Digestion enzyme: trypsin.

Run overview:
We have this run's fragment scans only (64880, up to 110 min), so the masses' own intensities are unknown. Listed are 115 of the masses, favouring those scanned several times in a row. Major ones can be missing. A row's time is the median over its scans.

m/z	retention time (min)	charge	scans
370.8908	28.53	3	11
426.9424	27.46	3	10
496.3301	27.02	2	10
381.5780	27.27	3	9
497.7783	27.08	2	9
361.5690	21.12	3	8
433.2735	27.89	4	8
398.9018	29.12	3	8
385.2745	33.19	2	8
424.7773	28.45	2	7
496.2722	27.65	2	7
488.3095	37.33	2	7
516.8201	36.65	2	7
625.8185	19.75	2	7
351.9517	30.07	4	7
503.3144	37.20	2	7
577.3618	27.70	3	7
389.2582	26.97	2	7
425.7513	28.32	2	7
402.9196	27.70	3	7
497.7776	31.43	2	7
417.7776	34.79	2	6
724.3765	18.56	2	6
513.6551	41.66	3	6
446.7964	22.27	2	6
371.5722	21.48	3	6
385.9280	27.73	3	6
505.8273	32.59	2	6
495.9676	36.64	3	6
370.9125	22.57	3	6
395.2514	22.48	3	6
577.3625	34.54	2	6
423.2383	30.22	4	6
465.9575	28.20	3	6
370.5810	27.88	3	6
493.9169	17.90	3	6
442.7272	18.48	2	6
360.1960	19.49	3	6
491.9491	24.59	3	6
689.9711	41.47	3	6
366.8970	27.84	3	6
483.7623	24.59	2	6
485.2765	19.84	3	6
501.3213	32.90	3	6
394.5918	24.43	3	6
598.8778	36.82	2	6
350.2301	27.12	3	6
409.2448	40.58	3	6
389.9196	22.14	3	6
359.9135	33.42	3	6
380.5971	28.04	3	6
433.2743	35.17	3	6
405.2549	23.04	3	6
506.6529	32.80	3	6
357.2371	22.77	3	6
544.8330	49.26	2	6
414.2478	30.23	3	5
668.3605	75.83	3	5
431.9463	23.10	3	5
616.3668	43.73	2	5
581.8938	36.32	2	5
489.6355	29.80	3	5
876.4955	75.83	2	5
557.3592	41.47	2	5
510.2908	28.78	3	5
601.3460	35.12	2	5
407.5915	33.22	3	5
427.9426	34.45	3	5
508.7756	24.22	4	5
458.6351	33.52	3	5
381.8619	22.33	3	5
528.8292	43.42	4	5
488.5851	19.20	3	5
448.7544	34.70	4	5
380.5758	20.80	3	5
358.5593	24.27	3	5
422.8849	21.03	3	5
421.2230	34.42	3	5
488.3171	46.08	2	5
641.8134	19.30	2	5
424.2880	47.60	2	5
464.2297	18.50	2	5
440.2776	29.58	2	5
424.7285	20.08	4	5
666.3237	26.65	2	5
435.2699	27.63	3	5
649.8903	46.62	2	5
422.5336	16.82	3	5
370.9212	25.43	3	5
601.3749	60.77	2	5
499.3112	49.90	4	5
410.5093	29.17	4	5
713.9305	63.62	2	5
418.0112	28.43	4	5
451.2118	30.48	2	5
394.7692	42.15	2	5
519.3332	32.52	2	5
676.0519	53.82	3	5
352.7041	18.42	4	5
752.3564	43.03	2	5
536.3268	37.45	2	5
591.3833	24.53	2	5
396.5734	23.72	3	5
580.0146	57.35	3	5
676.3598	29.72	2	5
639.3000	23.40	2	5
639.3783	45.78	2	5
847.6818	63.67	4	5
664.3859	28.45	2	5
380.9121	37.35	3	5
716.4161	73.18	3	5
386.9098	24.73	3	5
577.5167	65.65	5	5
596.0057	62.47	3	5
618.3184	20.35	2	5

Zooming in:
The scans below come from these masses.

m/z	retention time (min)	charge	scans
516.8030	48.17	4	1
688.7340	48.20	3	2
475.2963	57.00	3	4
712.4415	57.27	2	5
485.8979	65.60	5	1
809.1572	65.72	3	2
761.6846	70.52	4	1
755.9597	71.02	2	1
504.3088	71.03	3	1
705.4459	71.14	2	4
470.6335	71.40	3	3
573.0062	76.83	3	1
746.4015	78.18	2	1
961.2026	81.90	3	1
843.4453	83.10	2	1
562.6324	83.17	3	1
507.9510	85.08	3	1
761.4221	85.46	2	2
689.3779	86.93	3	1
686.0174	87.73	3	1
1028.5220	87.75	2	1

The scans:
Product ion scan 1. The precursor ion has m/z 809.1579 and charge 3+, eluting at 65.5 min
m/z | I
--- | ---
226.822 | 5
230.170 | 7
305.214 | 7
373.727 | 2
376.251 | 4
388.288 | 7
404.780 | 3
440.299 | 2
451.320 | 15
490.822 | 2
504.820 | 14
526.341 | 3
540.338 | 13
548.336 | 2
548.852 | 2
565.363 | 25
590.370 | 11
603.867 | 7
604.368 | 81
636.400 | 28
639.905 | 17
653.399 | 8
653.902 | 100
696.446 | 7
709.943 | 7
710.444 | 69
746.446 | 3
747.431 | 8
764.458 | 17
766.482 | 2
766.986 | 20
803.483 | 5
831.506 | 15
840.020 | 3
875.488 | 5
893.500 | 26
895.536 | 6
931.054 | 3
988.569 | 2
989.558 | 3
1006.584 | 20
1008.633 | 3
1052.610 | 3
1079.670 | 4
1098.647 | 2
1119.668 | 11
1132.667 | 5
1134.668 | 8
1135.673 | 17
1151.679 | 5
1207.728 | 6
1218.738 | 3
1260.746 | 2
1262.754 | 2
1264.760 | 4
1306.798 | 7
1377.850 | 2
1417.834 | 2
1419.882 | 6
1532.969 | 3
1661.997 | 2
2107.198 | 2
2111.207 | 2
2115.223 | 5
Candidate peptides:
1. [TMTpro]-AK[TMTpro]AEAQVIIEQANK[TMTpro] (prob. 0.99)
Labelled peaks:
whole tag	305.214
b1+	376.251
b2++	404.780
b3++	440.299
y1+	451.320
b4++	504.820
b5++	540.338
y2-NH3+	548.336
y2+	565.363
b6++	604.368
y3+	636.400
b7++	653.902
b8++	710.444
y4-H2O+	746.446
y4-NH3+	747.431
y4+	764.458
b9++	766.986
precursor-NH3+++	803.483
b10++	831.506
y5-H2O+	875.488
y5+	893.500
b11++	895.536
b12++	931.054
y6-H2O+	988.569
y6-NH3+	989.558
y6+	1006.584
b4+	1008.633
b5+	1079.670
y7+	1119.668
b6+	1207.728
y8+	1218.738
b7+	1306.798
y10+	1417.834
b8+	1419.882
b9+	1532.969
b10+	1661.997

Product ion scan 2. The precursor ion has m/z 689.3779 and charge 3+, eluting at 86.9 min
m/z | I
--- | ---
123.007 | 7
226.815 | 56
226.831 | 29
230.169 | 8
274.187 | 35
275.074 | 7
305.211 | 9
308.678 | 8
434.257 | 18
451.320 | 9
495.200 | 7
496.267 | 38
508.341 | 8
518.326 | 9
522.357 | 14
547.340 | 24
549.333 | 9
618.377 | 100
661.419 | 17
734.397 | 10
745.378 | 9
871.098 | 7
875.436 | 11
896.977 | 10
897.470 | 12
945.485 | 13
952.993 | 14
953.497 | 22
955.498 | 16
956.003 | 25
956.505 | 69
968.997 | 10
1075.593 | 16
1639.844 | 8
Candidate peptides:
1. [TMTpro]-NVSELLDVFERGEVR (prob. 0.90)
Labelled peaks:
y2+	274.187
whole tag	305.211
y5++	308.678
y8++	496.267
b2+	518.326
b4+	734.397
y7-NH3+	875.436
b13++	896.977
b7+	1075.593

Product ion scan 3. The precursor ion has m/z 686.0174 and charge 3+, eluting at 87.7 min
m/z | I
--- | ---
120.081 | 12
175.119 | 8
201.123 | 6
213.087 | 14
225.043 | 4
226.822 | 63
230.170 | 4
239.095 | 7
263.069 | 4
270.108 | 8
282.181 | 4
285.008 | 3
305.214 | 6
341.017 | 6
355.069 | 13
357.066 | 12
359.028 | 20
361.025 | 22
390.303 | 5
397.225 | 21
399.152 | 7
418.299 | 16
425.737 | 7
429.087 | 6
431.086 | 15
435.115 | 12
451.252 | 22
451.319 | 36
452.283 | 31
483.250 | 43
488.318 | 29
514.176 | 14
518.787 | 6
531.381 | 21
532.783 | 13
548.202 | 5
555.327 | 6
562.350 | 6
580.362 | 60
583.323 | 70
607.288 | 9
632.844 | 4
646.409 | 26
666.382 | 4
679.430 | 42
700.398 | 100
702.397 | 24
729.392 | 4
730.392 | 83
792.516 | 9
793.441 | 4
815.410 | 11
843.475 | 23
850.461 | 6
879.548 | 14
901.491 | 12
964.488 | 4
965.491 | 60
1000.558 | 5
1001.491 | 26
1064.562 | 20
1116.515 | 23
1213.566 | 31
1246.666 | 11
Candidate peptides:
1. [TMTpro]-FMFLPDGEDPDTLVR (prob. 0.99)
Labelled peaks:
immonium F	120.081
y1+	175.119
PDG internal	270.108
whole tag	305.214
PDGE internal	399.152
b1+	452.283
y4+	488.318
PDGED internal	514.176
a2+	555.327
b2+	583.323
y11++	607.288
y6+	700.398
a3+	702.397
b3+	730.392
b4+	843.475
y9+	1001.491
y10+	1116.515
y11+	1213.566
Likely also present: [TMTpro]-ILDM[Oxidation]GDVLSLVEK[TMTpro], 3+, precursor 686.07. Ions: y1+ 451.319, b2+ 531.381, y2+ 580.362, b3+ 646.409, y3+ 679.430, y4+ 792.516, b4+ 793.441, b5+ 850.461, y5+ 879.548, b6+ 965.491, b7+ 1064.562

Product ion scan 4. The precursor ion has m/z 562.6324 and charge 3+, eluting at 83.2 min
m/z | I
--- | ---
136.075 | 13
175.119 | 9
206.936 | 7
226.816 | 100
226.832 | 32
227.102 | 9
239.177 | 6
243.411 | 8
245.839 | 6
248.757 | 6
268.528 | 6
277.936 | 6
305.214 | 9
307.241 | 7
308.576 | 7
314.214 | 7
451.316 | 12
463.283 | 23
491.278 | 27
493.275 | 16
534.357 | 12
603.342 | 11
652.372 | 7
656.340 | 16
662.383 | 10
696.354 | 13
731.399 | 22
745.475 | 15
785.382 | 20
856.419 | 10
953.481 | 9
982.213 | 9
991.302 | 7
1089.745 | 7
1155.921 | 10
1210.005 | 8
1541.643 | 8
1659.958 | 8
Candidate peptides:
1. [TMTpro]-MGYEAVQSLLDR (prob. 0.99)
Labelled peaks:
immonium Y	136.075
y1+	175.119
whole tag	305.214
b2+	493.275
y5+	603.342
b3+	656.340
y6+	731.399
b4+	785.382
b5+	856.419

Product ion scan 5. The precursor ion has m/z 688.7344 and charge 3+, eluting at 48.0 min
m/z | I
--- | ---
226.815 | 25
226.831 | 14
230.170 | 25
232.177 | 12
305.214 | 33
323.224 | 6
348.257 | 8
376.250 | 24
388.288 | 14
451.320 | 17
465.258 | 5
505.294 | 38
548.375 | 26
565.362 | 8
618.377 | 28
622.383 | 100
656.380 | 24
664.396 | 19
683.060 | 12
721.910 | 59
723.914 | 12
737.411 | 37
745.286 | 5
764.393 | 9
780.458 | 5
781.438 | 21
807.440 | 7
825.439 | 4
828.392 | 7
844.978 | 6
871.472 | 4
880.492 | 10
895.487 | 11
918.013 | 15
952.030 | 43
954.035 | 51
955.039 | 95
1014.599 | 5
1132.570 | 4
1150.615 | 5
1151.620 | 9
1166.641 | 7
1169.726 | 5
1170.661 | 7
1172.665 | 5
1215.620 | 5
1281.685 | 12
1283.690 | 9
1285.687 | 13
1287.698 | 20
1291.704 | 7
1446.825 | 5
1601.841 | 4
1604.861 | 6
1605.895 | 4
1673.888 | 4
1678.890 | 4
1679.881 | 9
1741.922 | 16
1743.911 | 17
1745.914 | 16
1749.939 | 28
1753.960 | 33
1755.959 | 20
Candidate peptides:
1. [TMTpro]-AEIYNK[TMTpro]DGNK[TMTpro] (prob. 0.99)
Labelled peaks:
whole tag	305.214
a1+	348.257
b1+	376.250
y1+	451.320
b2+	505.294
y2+	565.362
b3+	618.377
y3+	622.383
b6++	664.396
precursor-NH3+++	683.060
b7++	721.910
y7++	723.914
y4+	737.411
y8++	780.458
b4+	781.438
b9++	807.440
YNK[TMTpro]D internal	825.439
y9++	844.978
b5+	895.487
y7+	1446.825

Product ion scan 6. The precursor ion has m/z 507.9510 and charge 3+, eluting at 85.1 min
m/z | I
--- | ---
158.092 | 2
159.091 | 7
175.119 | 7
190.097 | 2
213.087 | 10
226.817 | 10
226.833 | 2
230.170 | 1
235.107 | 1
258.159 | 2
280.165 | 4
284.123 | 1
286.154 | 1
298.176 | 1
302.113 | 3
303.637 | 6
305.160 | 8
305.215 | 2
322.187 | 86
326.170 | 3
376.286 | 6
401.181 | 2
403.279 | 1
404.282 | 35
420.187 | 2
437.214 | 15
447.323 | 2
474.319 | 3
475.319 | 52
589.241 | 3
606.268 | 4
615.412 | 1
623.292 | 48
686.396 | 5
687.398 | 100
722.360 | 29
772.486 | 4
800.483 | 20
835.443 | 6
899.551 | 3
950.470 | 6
Candidate peptides:
1. [TMTpro]-VAPDIVWDFR (prob. 0.99)
Labelled peaks:
y1-NH3+	158.092
immonium W	159.091
y1+	175.119
PD internal	213.087
VW-CO internal	258.159
APD internal	284.123
VW internal	286.154
WD internal	302.113
y4-NH3++	303.637
y2-NH3+	305.160
whole tag	305.215
y2+	322.187
PDI internal	326.170
a1+	376.286
VWD internal	401.181
b1+	404.282
y3-NH3+	420.187
y3+	437.214
a2+	447.323
b2+	475.319
y4-NH3+	606.268
y4+	623.292
b4+	687.398
y5+	722.360
a5+	772.486
b5+	800.483
y6+	835.443
b6+	899.551
y7+	950.470

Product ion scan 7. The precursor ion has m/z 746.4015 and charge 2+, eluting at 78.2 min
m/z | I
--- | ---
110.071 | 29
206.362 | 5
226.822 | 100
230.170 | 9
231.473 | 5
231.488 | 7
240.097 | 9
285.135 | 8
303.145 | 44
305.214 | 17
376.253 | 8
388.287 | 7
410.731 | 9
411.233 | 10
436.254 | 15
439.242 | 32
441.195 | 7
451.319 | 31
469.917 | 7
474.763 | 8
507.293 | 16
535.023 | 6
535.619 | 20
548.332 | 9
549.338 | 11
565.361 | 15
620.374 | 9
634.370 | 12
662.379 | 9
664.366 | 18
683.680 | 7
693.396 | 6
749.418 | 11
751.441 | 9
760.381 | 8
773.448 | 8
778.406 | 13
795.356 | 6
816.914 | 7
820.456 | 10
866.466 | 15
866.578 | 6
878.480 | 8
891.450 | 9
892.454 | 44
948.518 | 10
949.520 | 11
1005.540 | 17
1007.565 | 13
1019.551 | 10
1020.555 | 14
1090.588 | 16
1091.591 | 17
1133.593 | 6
Candidate peptides:
1. [TMTpro]-AMIEAGAAAVHF (prob. 0.99)
Labelled peaks:
immonium H	110.071
y2-H2O+	285.135
y2+	303.145
whole tag	305.214
b1+	376.253
b2+	507.293
b3+	620.374
b4+	749.418
b5+	820.456
b7+	948.518
b7+ M+1	949.520
b8+	1019.551
b9+	1090.588
b9+ M+1	1091.591

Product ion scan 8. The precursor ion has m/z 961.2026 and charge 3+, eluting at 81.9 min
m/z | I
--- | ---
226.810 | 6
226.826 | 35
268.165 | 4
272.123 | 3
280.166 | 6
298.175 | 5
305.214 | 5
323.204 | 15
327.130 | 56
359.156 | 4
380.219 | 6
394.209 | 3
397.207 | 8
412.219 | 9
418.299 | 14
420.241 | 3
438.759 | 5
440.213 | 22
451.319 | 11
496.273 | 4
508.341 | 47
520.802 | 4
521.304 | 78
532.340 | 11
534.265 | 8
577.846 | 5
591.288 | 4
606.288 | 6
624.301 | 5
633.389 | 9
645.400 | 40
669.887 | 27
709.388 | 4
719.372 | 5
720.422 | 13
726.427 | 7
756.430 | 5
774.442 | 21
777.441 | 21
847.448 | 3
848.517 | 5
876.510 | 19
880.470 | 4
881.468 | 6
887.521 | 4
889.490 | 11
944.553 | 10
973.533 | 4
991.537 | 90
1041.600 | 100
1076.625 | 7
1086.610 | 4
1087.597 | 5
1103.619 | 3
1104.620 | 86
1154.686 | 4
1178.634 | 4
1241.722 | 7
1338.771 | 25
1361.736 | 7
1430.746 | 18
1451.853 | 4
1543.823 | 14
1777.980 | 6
Candidate peptides:
1. [TMTpro]-LNTSGVDLPGGDLPSLPGIEHGK[TMTpro] (prob. 0.99)
Labelled peaks:
LPG internal	268.165
GVD internal	272.123
LPS-H2O internal	280.166
LPS internal	298.175
whole tag	305.214
y3++	323.204
PGGD internal	327.130
SGVD internal	359.156
PGIE internal	397.207
b1+	418.299
PGGDL internal	440.213
y1+	451.319
y2+	508.341
y7++	521.304
b2+	532.340
PGIEH internal	534.265
y8++	577.846
PGIEHG internal	591.288
b3+	633.389
y3+	645.400
y10++	669.887
b4+	720.422
y11++	726.427
y4-H2O+	756.430
y4+	774.442
b5+	777.441
a6+	848.517
b6+	876.510
y5+	887.521
y15++	889.490
y6+	944.553
b7-H2O+	973.533
b7+	991.537
y7+	1041.600
a8+	1076.625
b8-H2O+	1086.610
b8-NH3+	1087.597
b8+	1104.620
y8+	1154.686
b21-H2O++	1178.634
y9+	1241.722
y10+	1338.771
b12+	1430.746
y11+	1451.853
b13+	1543.823
y15+	1777.980

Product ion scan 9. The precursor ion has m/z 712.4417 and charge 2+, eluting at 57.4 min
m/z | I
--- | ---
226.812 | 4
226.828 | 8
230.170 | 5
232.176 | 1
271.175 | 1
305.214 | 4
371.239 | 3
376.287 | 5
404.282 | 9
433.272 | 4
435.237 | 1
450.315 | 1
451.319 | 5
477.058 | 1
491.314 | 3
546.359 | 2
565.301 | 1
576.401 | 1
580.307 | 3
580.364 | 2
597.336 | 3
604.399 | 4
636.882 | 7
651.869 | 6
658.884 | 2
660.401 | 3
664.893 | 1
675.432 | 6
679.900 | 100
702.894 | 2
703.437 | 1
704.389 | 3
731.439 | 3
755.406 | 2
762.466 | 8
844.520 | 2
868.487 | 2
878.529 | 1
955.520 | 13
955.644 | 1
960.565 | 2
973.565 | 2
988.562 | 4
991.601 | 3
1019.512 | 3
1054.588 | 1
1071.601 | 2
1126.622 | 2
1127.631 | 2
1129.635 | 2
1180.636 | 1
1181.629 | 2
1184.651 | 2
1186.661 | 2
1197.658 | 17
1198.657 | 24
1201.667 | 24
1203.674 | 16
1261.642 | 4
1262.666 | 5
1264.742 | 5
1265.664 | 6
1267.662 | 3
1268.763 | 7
Candidate peptides:
1. [TMTpro]-QLNALEK[TMTpro] (prob. 0.90)
Labelled peaks:
whole tag	305.214
b1+	433.272
y1+	451.319
b2+	546.359
y2+	580.364
b3+	660.401
y3-H2O+	675.432
precursor-H2O++	703.437
b4+	731.439
b5+	844.520
y5+	878.529
b6+	973.565
y6+	991.601

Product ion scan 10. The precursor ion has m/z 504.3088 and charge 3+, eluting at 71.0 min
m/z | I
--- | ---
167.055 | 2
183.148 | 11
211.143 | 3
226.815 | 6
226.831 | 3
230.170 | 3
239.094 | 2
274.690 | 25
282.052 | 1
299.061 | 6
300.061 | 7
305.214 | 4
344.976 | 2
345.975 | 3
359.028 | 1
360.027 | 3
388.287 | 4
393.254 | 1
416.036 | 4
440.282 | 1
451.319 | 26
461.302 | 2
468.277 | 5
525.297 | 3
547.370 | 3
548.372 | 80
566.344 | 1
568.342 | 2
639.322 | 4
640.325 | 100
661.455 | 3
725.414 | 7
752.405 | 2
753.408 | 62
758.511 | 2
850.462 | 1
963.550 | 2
Candidate peptides:
1. [TMTpro]-YGDIPLPK[TMTpro] (prob. 0.99)
Labelled peaks:
IP-CO internal	183.148
IP internal	211.143
y2++	274.690
whole tag	305.214
a1+	440.282
y1+	451.319
b1+	468.277
b2+	525.297
y2+	548.372
b3+	640.325
y3+	661.455
a4+	725.414
b4+	753.408
y4+	758.511
b5+	850.462
b6+	963.550

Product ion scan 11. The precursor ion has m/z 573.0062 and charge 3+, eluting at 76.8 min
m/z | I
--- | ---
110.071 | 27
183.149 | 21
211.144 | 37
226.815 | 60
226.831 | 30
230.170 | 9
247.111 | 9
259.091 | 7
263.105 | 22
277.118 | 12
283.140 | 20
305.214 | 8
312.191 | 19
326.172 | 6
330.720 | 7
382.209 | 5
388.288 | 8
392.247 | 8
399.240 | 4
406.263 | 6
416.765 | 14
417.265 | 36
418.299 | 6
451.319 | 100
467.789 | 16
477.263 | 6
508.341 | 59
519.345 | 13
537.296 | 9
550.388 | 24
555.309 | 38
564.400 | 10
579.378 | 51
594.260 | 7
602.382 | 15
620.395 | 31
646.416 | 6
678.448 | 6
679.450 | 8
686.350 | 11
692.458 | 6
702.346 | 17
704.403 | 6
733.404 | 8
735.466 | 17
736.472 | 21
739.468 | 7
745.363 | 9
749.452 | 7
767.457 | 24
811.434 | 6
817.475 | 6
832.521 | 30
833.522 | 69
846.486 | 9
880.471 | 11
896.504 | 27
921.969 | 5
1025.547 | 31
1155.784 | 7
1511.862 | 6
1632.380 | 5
Candidate peptides:
1. [TMTpro]-TITFEEIAGK[TMTpro] (prob. 0.99)
Labelled peaks:
whole tag	305.214
b1+	406.263
y1+	451.319
y2+	508.341
b2+	519.345
y3+	579.378
b3-H2O+	602.382
b3+	620.395
y4+	692.458
a4+	739.468
b4-H2O+	749.452
b4+	767.457
b5+	896.504
b6+	1025.547

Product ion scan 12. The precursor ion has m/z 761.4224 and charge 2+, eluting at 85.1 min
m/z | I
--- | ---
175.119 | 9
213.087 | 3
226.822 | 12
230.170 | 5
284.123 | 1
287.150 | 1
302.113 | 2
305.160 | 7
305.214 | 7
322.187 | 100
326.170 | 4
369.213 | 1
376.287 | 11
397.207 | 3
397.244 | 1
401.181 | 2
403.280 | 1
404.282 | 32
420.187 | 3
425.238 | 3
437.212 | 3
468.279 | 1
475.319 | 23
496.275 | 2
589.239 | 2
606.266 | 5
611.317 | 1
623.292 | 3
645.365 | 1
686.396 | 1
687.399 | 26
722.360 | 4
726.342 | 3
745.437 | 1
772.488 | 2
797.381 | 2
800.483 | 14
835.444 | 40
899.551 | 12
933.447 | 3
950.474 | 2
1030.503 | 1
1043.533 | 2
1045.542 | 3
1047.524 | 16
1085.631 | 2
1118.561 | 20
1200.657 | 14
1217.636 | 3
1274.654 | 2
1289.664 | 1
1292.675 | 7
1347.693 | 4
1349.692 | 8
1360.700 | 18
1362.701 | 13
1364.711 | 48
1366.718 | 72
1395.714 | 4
Same neutral mass as scan 6, at another charge and at about the same time. The peaks in common include scan 6's b6+, y1+, y2+, y3+, y4+, y5+, y6+ and y7+.
Candidate peptides:
1. [TMTpro]-VAPDIVWDFR (prob. 0.99)
Labelled peaks:
y1+	175.119
PD internal	213.087
APD internal	284.123
WD internal	302.113
y2-NH3+	305.160
whole tag	305.214
y2+	322.187
PDI internal	326.170
a1+	376.287
APDI internal	397.207
VWD internal	401.181
b1+	404.282
y3-NH3+	420.187
PDIV internal	425.238
y3+	437.212
b2+	475.319
y4-NH3+	606.266
PDIVW internal	611.317
y4+	623.292
b4+	687.399
y5+	722.360
PDIVWD internal	726.342
a5+	772.488
b5+	800.483
y6+	835.444
b6+	899.551
y7-NH3+	933.447
y7+	950.474
y8-NH3+	1030.503
y8+	1047.524
b7+	1085.631
y9+	1118.561
b8+	1200.657

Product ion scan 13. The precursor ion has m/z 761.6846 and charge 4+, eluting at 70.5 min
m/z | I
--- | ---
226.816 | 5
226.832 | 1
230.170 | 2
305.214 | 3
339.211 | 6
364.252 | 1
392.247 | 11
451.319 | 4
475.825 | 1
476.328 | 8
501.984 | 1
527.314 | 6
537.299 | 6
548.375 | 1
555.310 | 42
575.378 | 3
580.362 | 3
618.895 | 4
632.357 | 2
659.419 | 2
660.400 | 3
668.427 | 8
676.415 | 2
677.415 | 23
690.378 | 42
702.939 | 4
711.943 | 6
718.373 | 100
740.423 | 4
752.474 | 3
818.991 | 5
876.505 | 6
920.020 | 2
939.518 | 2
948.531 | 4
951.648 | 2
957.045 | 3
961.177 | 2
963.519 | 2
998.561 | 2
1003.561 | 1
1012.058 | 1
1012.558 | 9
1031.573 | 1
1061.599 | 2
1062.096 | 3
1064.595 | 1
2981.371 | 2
Candidate peptides:
1. [TMTpro]-TK[TMTpro]IPTSVSVDDSGQVMIPEK[TMTpro] (prob. 0.99)
Labelled peaks:
whole tag	305.214
y3++	339.211
y1+	451.319
b3++	476.328
b5++	575.378
y2+	580.362
b6++	618.895
b7-H2O++	659.419
b7++	668.427
y3+	677.415
b8-H2O++	702.939
b8++	711.943
b9-H2O++	752.474
b10++	818.991
b11++	876.505
b12++	920.020
b13-H2O++	939.518
b13++	948.531
b3+	951.648
b14-H2O++	1003.561
b14++	1012.558
b15++	1062.096

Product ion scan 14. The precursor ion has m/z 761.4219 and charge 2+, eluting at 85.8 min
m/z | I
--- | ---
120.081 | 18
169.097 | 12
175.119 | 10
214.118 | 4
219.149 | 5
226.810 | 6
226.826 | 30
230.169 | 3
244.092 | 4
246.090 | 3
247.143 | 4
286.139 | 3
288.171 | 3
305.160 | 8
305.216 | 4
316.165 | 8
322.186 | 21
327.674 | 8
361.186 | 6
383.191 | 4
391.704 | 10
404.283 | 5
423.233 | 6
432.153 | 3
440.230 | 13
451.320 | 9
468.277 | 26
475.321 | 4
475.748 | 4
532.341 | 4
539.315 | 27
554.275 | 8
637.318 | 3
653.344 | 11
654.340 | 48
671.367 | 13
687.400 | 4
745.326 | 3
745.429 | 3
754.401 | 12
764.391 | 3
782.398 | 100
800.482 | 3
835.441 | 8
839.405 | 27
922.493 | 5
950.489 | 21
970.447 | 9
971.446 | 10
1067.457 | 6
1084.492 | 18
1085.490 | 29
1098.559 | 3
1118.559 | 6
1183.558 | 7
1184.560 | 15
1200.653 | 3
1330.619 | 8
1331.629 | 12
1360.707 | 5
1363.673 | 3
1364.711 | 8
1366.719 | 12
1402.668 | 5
The same precursor as scan 12. Recurring here: scan 12's b2+, b4+, b5+, b8+, y1+, y2+, y6+ and y9+.
Candidate peptides:
1. [TMTpro]-VAPDIVWDFR (prob. 0.90)
Labelled peaks:
immonium F	120.081
y1+	175.119
y2-NH3+	305.160
whole tag	305.216
y2+	322.186
b1+	404.283
b2+	475.321
b4+	687.400
b5+	800.482
y6+	835.441
y9+	1118.559
b8+	1200.653

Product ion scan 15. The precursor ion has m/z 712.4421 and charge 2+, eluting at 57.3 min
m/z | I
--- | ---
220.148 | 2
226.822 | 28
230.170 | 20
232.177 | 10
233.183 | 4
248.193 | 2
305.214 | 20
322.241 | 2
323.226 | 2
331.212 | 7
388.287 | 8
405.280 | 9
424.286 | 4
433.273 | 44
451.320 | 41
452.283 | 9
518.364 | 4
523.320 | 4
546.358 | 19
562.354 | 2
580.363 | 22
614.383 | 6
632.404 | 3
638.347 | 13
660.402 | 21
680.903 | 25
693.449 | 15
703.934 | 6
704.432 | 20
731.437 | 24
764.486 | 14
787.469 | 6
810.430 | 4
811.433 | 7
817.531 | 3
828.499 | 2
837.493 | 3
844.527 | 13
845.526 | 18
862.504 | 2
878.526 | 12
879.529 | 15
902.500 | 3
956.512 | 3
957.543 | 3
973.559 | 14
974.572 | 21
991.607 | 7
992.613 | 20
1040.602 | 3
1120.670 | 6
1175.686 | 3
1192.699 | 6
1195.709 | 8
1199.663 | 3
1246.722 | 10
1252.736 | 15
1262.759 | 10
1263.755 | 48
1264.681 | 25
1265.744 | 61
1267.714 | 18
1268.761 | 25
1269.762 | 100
The same precursor as scan 9 and at about the same time. Shared peaks include scan 9's b3+, b4+, b5+, b6+, y1+, y2+, y5+ and y6+.
Candidate peptides:
1. [TMTpro]-QLNALEK[TMTpro] (prob. 0.99)
Labelled peaks:
whole tag	305.214
a1+	405.280
b1+	433.273
y1+	451.320
a2+	518.364
b2+	546.358
y2-H2O+	562.354
y2+	580.363
a3+	632.404
b3+	660.402
y3+	693.449
precursor-NH3++	703.934
b4+	731.437
y4+	764.486
b5+	844.527
y5+	878.526
b6+	973.559
y6+	991.607

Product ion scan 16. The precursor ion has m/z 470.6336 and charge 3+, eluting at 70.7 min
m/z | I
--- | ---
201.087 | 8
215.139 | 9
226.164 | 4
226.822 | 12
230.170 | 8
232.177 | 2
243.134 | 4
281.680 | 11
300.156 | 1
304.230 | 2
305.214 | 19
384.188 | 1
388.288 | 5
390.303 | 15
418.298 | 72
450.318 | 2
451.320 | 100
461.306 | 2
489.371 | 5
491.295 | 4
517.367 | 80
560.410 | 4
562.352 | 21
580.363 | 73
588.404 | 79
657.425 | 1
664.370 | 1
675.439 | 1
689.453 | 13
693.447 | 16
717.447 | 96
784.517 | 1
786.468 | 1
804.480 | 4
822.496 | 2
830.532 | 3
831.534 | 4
Candidate peptides:
1. [TMTpro]-LVAELEK[TMTpro] (prob. 0.99)
Labelled peaks:
AE internal	201.087
EL-CO internal	215.139
y1++	226.164
EL internal	243.134
y2-H2O++	281.680
VAE internal	300.156
whole tag	305.214
a1+	390.303
b1+	418.298
y1+	451.320
a2+	489.371
b2+	517.367
a3+	560.410
y2-H2O+	562.352
y2+	580.363
b3+	588.404
y3-H2O+	675.439
a4+	689.453
y3+	693.447
b4+	717.447
y4-H2O+	804.480
y4+	822.496
b5+	830.532

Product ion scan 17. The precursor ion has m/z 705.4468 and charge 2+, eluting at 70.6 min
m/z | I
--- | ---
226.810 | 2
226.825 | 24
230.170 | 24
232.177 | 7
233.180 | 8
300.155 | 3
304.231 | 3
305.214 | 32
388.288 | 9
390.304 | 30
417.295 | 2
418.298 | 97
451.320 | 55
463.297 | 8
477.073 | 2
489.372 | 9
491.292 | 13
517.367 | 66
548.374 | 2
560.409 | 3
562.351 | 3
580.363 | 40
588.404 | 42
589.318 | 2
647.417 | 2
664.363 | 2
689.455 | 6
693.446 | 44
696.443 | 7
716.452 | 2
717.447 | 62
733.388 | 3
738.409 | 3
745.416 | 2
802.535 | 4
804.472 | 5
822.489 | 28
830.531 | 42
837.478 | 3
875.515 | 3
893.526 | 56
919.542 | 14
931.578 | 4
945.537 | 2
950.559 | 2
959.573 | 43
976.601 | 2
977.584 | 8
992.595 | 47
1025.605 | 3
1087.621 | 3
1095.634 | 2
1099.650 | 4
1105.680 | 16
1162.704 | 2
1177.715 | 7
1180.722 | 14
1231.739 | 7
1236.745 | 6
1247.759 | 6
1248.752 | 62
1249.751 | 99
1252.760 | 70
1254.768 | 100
Same neutral mass as scan 16, at another charge and at about the same time. Shared peaks include scan 16's b2+, b3+, b4+, b5+, y1+, y2+, y3+ and y4+.
Candidate peptides:
1. [TMTpro]-LVAELEK[TMTpro] (prob. 0.99)
Labelled peaks:
VAE internal	300.155
whole tag	305.214
a1+	390.304
b1+	418.298
y1+	451.320
a2+	489.372
b2+	517.367
a3+	560.409
y2-H2O+	562.351
y2+	580.363
b3+	588.404
a4+	689.455
y3+	693.446
precursor-H2O++	696.443
b4+	717.447
a5+	802.535
y4-H2O+	804.472
y4+	822.489
b5+	830.531
y5-H2O+	875.515
y5+	893.526
a6+	931.578
b6+	959.573
y6+	992.595

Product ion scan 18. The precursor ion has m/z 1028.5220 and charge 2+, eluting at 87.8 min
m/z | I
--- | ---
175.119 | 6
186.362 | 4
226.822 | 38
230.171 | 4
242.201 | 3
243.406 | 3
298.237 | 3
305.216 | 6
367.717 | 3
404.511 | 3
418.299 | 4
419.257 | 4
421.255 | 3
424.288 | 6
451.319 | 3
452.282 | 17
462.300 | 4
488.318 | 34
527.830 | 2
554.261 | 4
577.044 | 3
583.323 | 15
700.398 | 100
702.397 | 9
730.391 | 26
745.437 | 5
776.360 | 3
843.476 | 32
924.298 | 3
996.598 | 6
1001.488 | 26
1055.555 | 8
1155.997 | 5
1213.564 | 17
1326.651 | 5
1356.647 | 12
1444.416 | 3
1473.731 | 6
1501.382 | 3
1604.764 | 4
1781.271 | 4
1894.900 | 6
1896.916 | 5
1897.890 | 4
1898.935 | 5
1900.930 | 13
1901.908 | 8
The same neutral mass as scan 3, in a different charge state and at about the same time. Recurring here: scan 3's b2+, b3+, b4+, y1+, y4+, y6+, y9+ and y11+.
Candidate peptides:
1. [TMTpro]-FMFLPDGEDPDTLVR (prob. 0.99)
Labelled peaks:
y1+	175.119
whole tag	305.216
a1+	424.288
b1+	452.282
y4+	488.318
b2+	583.323
y6+	700.398
a3+	702.397
b3+	730.391
b4+	843.476
y9+	1001.488
b6+	1055.555
y11+	1213.564
y12+	1326.651
b9+	1356.647
y13+	1473.731
y14+	1604.764

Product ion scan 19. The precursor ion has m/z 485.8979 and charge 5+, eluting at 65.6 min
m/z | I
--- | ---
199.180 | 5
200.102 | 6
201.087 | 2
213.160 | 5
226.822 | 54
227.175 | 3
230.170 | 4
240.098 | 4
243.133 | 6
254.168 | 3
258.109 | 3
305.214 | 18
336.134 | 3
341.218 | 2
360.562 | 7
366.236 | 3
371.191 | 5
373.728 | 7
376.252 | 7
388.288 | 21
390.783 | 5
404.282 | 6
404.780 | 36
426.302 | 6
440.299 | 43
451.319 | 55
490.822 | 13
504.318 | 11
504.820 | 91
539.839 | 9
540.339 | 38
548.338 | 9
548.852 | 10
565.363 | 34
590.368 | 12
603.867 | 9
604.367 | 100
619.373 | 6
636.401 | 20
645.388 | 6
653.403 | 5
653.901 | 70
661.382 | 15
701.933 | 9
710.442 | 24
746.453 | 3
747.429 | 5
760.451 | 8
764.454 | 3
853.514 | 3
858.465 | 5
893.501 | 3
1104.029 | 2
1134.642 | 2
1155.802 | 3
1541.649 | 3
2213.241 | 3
Same neutral mass as scan 1, at another charge and at about the same time. The peaks in common include scan 1's b6++, b7++, b8++, y1+, y2+, y3+, y4+ and y5+.
Candidate peptides:
1. [TMTpro]-AK[TMTpro]AEAQVIIEQANK[TMTpro] (prob. 0.99)
Labelled peaks:
II-CO internal	199.180
AQ internal	200.102
AE internal	201.087
VI internal	213.160
II internal	227.175
EQ-H2O internal	240.098
IE internal	243.133
EQ internal	258.109
whole tag	305.214
QVI internal	341.218
IEQ internal	371.191
b1+	376.252
b2++	404.780
b3++	440.299
y1+	451.319
b4++	504.820
b5++	540.339
y2-NH3+	548.338
y2+	565.363
b6++	604.367
y3-NH3+	619.373
y3+	636.401
b7-NH3++	645.388
b7++	653.901
b8-NH3++	701.933
b8++	710.442
y4-H2O+	746.453
y4-NH3+	747.429
y4+	764.454
y5+	893.501

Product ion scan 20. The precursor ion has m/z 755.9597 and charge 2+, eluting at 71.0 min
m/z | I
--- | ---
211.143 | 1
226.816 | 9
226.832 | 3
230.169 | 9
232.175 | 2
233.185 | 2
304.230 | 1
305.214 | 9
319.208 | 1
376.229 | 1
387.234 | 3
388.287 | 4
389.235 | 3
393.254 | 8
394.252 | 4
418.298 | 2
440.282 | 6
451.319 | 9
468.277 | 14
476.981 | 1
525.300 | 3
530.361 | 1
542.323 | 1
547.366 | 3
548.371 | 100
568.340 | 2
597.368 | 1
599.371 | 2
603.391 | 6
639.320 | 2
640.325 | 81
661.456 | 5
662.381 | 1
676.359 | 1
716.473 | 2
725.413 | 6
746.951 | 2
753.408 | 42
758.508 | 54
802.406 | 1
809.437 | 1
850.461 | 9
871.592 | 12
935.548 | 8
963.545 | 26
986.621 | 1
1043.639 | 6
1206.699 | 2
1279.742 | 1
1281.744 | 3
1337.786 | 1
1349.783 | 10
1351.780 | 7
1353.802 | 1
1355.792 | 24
The same neutral mass as scan 10, at another charge and at about the same time. The peaks in common include that scan's b3+, b4+, b5+, b6+, y1+, y2+, y3+ and y4+.
Candidate peptides:
1. [TMTpro]-YGDIPLPK[TMTpro] (prob. 0.99)
Labelled peaks:
IP internal	211.143
whole tag	305.214
a1+	440.282
y1+	451.319
b1+	468.277
b2+	525.300
y2-H2O+	530.361
y2+	548.371
b3+	640.325
y3+	661.456
a4+	725.413
precursor-H2O++	746.951
b4+	753.408
y4+	758.508
b5+	850.461
y5+	871.592
a6+	935.548
b6+	963.545
y6+	986.621
y7+	1043.639

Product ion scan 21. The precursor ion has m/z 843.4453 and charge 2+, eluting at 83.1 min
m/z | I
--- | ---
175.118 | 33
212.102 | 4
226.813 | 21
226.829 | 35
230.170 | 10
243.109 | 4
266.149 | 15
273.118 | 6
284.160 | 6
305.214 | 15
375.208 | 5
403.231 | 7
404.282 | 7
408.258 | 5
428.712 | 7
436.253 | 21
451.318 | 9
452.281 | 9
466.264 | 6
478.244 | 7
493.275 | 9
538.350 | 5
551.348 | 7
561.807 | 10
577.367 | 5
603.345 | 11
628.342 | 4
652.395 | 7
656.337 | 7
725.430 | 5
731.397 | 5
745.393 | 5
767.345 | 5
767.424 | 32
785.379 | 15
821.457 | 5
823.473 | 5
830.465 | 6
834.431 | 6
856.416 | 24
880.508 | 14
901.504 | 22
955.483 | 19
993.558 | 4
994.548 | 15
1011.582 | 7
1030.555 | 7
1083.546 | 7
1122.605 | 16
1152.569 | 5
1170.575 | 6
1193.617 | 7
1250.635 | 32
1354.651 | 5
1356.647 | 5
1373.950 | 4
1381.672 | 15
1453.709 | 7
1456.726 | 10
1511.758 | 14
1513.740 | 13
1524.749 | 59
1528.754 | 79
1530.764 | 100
The same neutral mass as scan 4, in a different charge state and at about the same time. Recurring here: scan 4's b2+, b3+, b4+, b5+, y1+, y5+ and y6+.
Candidate peptides:
1. [TMTpro]-MGYEAVQSLLDR (prob. 0.99)
Labelled peaks:
y1+	175.118
y2-NH3+	273.118
whole tag	305.214
y3+	403.231
a1+	408.258
b1+	436.253
b2+	493.275
y5+	603.345
a3+	628.342
b3+	656.337
y6+	731.397
b4+	785.379
y7+	830.465
precursor-H2O++	834.431
b5+	856.416
y8+	901.504
b6+	955.483
y9+	1030.555
b7+	1083.546
b8-H2O+	1152.569
b8+	1170.575
y10+	1193.617
y11+	1250.635
b11+	1511.758

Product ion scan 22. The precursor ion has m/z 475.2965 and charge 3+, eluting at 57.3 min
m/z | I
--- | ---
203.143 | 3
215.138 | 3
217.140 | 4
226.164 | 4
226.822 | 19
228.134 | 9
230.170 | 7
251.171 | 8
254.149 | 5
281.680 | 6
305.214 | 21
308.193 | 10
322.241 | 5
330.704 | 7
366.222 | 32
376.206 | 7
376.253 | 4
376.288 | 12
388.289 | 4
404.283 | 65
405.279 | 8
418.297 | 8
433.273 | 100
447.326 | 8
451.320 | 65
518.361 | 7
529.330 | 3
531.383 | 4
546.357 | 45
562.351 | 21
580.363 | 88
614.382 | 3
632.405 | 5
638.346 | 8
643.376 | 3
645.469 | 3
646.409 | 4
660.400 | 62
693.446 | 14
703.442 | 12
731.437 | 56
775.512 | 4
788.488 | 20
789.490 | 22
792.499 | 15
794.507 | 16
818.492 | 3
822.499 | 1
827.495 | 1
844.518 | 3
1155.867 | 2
Same neutral mass as scan 9, at another charge and at about the same time. Shared peaks include that scan's b1+, b2+, b3+, b4+, b5+, y1+ and y2+.
Candidate peptides:
1. [TMTpro]-QLNALEK[TMTpro] (prob. 0.99)
Labelled peaks:
y1++	226.164
LN internal	228.134
y2-H2O++	281.680
whole tag	305.214
a1+	405.279
b1+	433.273
y1+	451.320
a2+	518.361
b2-NH3+	529.330
b2+	546.357
y2-H2O+	562.351
y2+	580.363
a3+	632.405
b3-NH3+	643.376
b3+	660.400
y3+	693.446
a4+	703.442
b4+	731.437
b5-NH3+	827.495
b5+	844.518

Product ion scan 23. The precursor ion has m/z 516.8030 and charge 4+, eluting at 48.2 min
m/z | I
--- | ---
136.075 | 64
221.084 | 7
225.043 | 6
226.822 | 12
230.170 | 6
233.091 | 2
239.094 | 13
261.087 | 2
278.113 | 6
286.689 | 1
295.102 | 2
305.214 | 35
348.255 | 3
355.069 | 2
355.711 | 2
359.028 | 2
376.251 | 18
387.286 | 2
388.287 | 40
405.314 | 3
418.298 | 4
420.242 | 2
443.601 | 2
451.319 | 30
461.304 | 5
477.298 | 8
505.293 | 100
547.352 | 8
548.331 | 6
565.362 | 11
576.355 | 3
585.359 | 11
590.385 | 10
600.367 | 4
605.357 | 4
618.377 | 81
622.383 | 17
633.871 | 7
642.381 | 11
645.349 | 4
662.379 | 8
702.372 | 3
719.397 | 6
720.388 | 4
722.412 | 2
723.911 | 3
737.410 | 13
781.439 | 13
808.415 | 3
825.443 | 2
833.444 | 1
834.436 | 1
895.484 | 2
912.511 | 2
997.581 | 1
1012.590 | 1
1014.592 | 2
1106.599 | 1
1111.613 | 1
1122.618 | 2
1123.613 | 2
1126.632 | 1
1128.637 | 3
Same neutral mass as scan 5, at another charge and at about the same time. The peaks in common include that scan's b3+, b4+, b5+, y1+, y2+, y3+, y4+ and y7++.
Candidate peptides:
1. [TMTpro]-AEIYNK[TMTpro]DGNK[TMTpro] (prob. 0.99)
Labelled peaks:
immonium Y	136.075
YN internal	278.113
whole tag	305.214
a1+	348.255
b1+	376.251
y1+	451.319
a2+	477.298
b2+	505.293
y2-H2O+	547.352
y2-NH3+	548.331
y2+	565.362
y5-H2O++	576.355
y5++	585.359
a3+	590.385
b3-H2O+	600.367
y3-NH3+	605.357
b3+	618.377
y3+	622.383
y6-NH3++	633.871
y6++	642.381
NK[TMTpro]D internal	662.379
y4-H2O+	719.397
y4-NH3+	720.388
y7++	723.911
y4+	737.410
b4+	781.439
YNK[TMTpro]D internal	825.443
b5+	895.484

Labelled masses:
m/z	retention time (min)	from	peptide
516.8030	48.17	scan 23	[TMTpro]-AEIYNK[TMTpro]DGNK[TMTpro]
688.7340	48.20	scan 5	[TMTpro]-AEIYNK[TMTpro]DGNK[TMTpro]
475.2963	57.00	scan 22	[TMTpro]-QLNALEK[TMTpro]
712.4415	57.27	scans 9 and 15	[TMTpro]-QLNALEK[TMTpro]
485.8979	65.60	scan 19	[TMTpro]-AK[TMTpro]AEAQVIIEQANK[TMTpro]
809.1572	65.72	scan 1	[TMTpro]-AK[TMTpro]AEAQVIIEQANK[TMTpro]
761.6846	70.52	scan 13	[TMTpro]-TK[TMTpro]IPTSVSVDDSGQVMIPEK[TMTpro]
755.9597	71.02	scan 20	[TMTpro]-YGDIPLPK[TMTpro]
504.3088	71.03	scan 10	[TMTpro]-YGDIPLPK[TMTpro]
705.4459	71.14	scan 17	[TMTpro]-LVAELEK[TMTpro]
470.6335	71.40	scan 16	[TMTpro]-LVAELEK[TMTpro]
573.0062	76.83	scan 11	[TMTpro]-TITFEEIAGK[TMTpro]
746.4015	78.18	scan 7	[TMTpro]-AMIEAGAAAVHF
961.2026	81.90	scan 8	[TMTpro]-LNTSGVDLPGGDLPSLPGIEHGK[TMTpro]
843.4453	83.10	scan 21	[TMTpro]-MGYEAVQSLLDR
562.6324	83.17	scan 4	[TMTpro]-MGYEAVQSLLDR
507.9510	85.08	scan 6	[TMTpro]-VAPDIVWDFR
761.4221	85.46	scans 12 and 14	[TMTpro]-VAPDIVWDFR
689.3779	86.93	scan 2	[TMTpro]-NVSELLDVFERGEVR
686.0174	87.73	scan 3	[TMTpro]-FMFLPDGEDPDTLVR
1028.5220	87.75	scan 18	[TMTpro]-FMFLPDGEDPDTLVR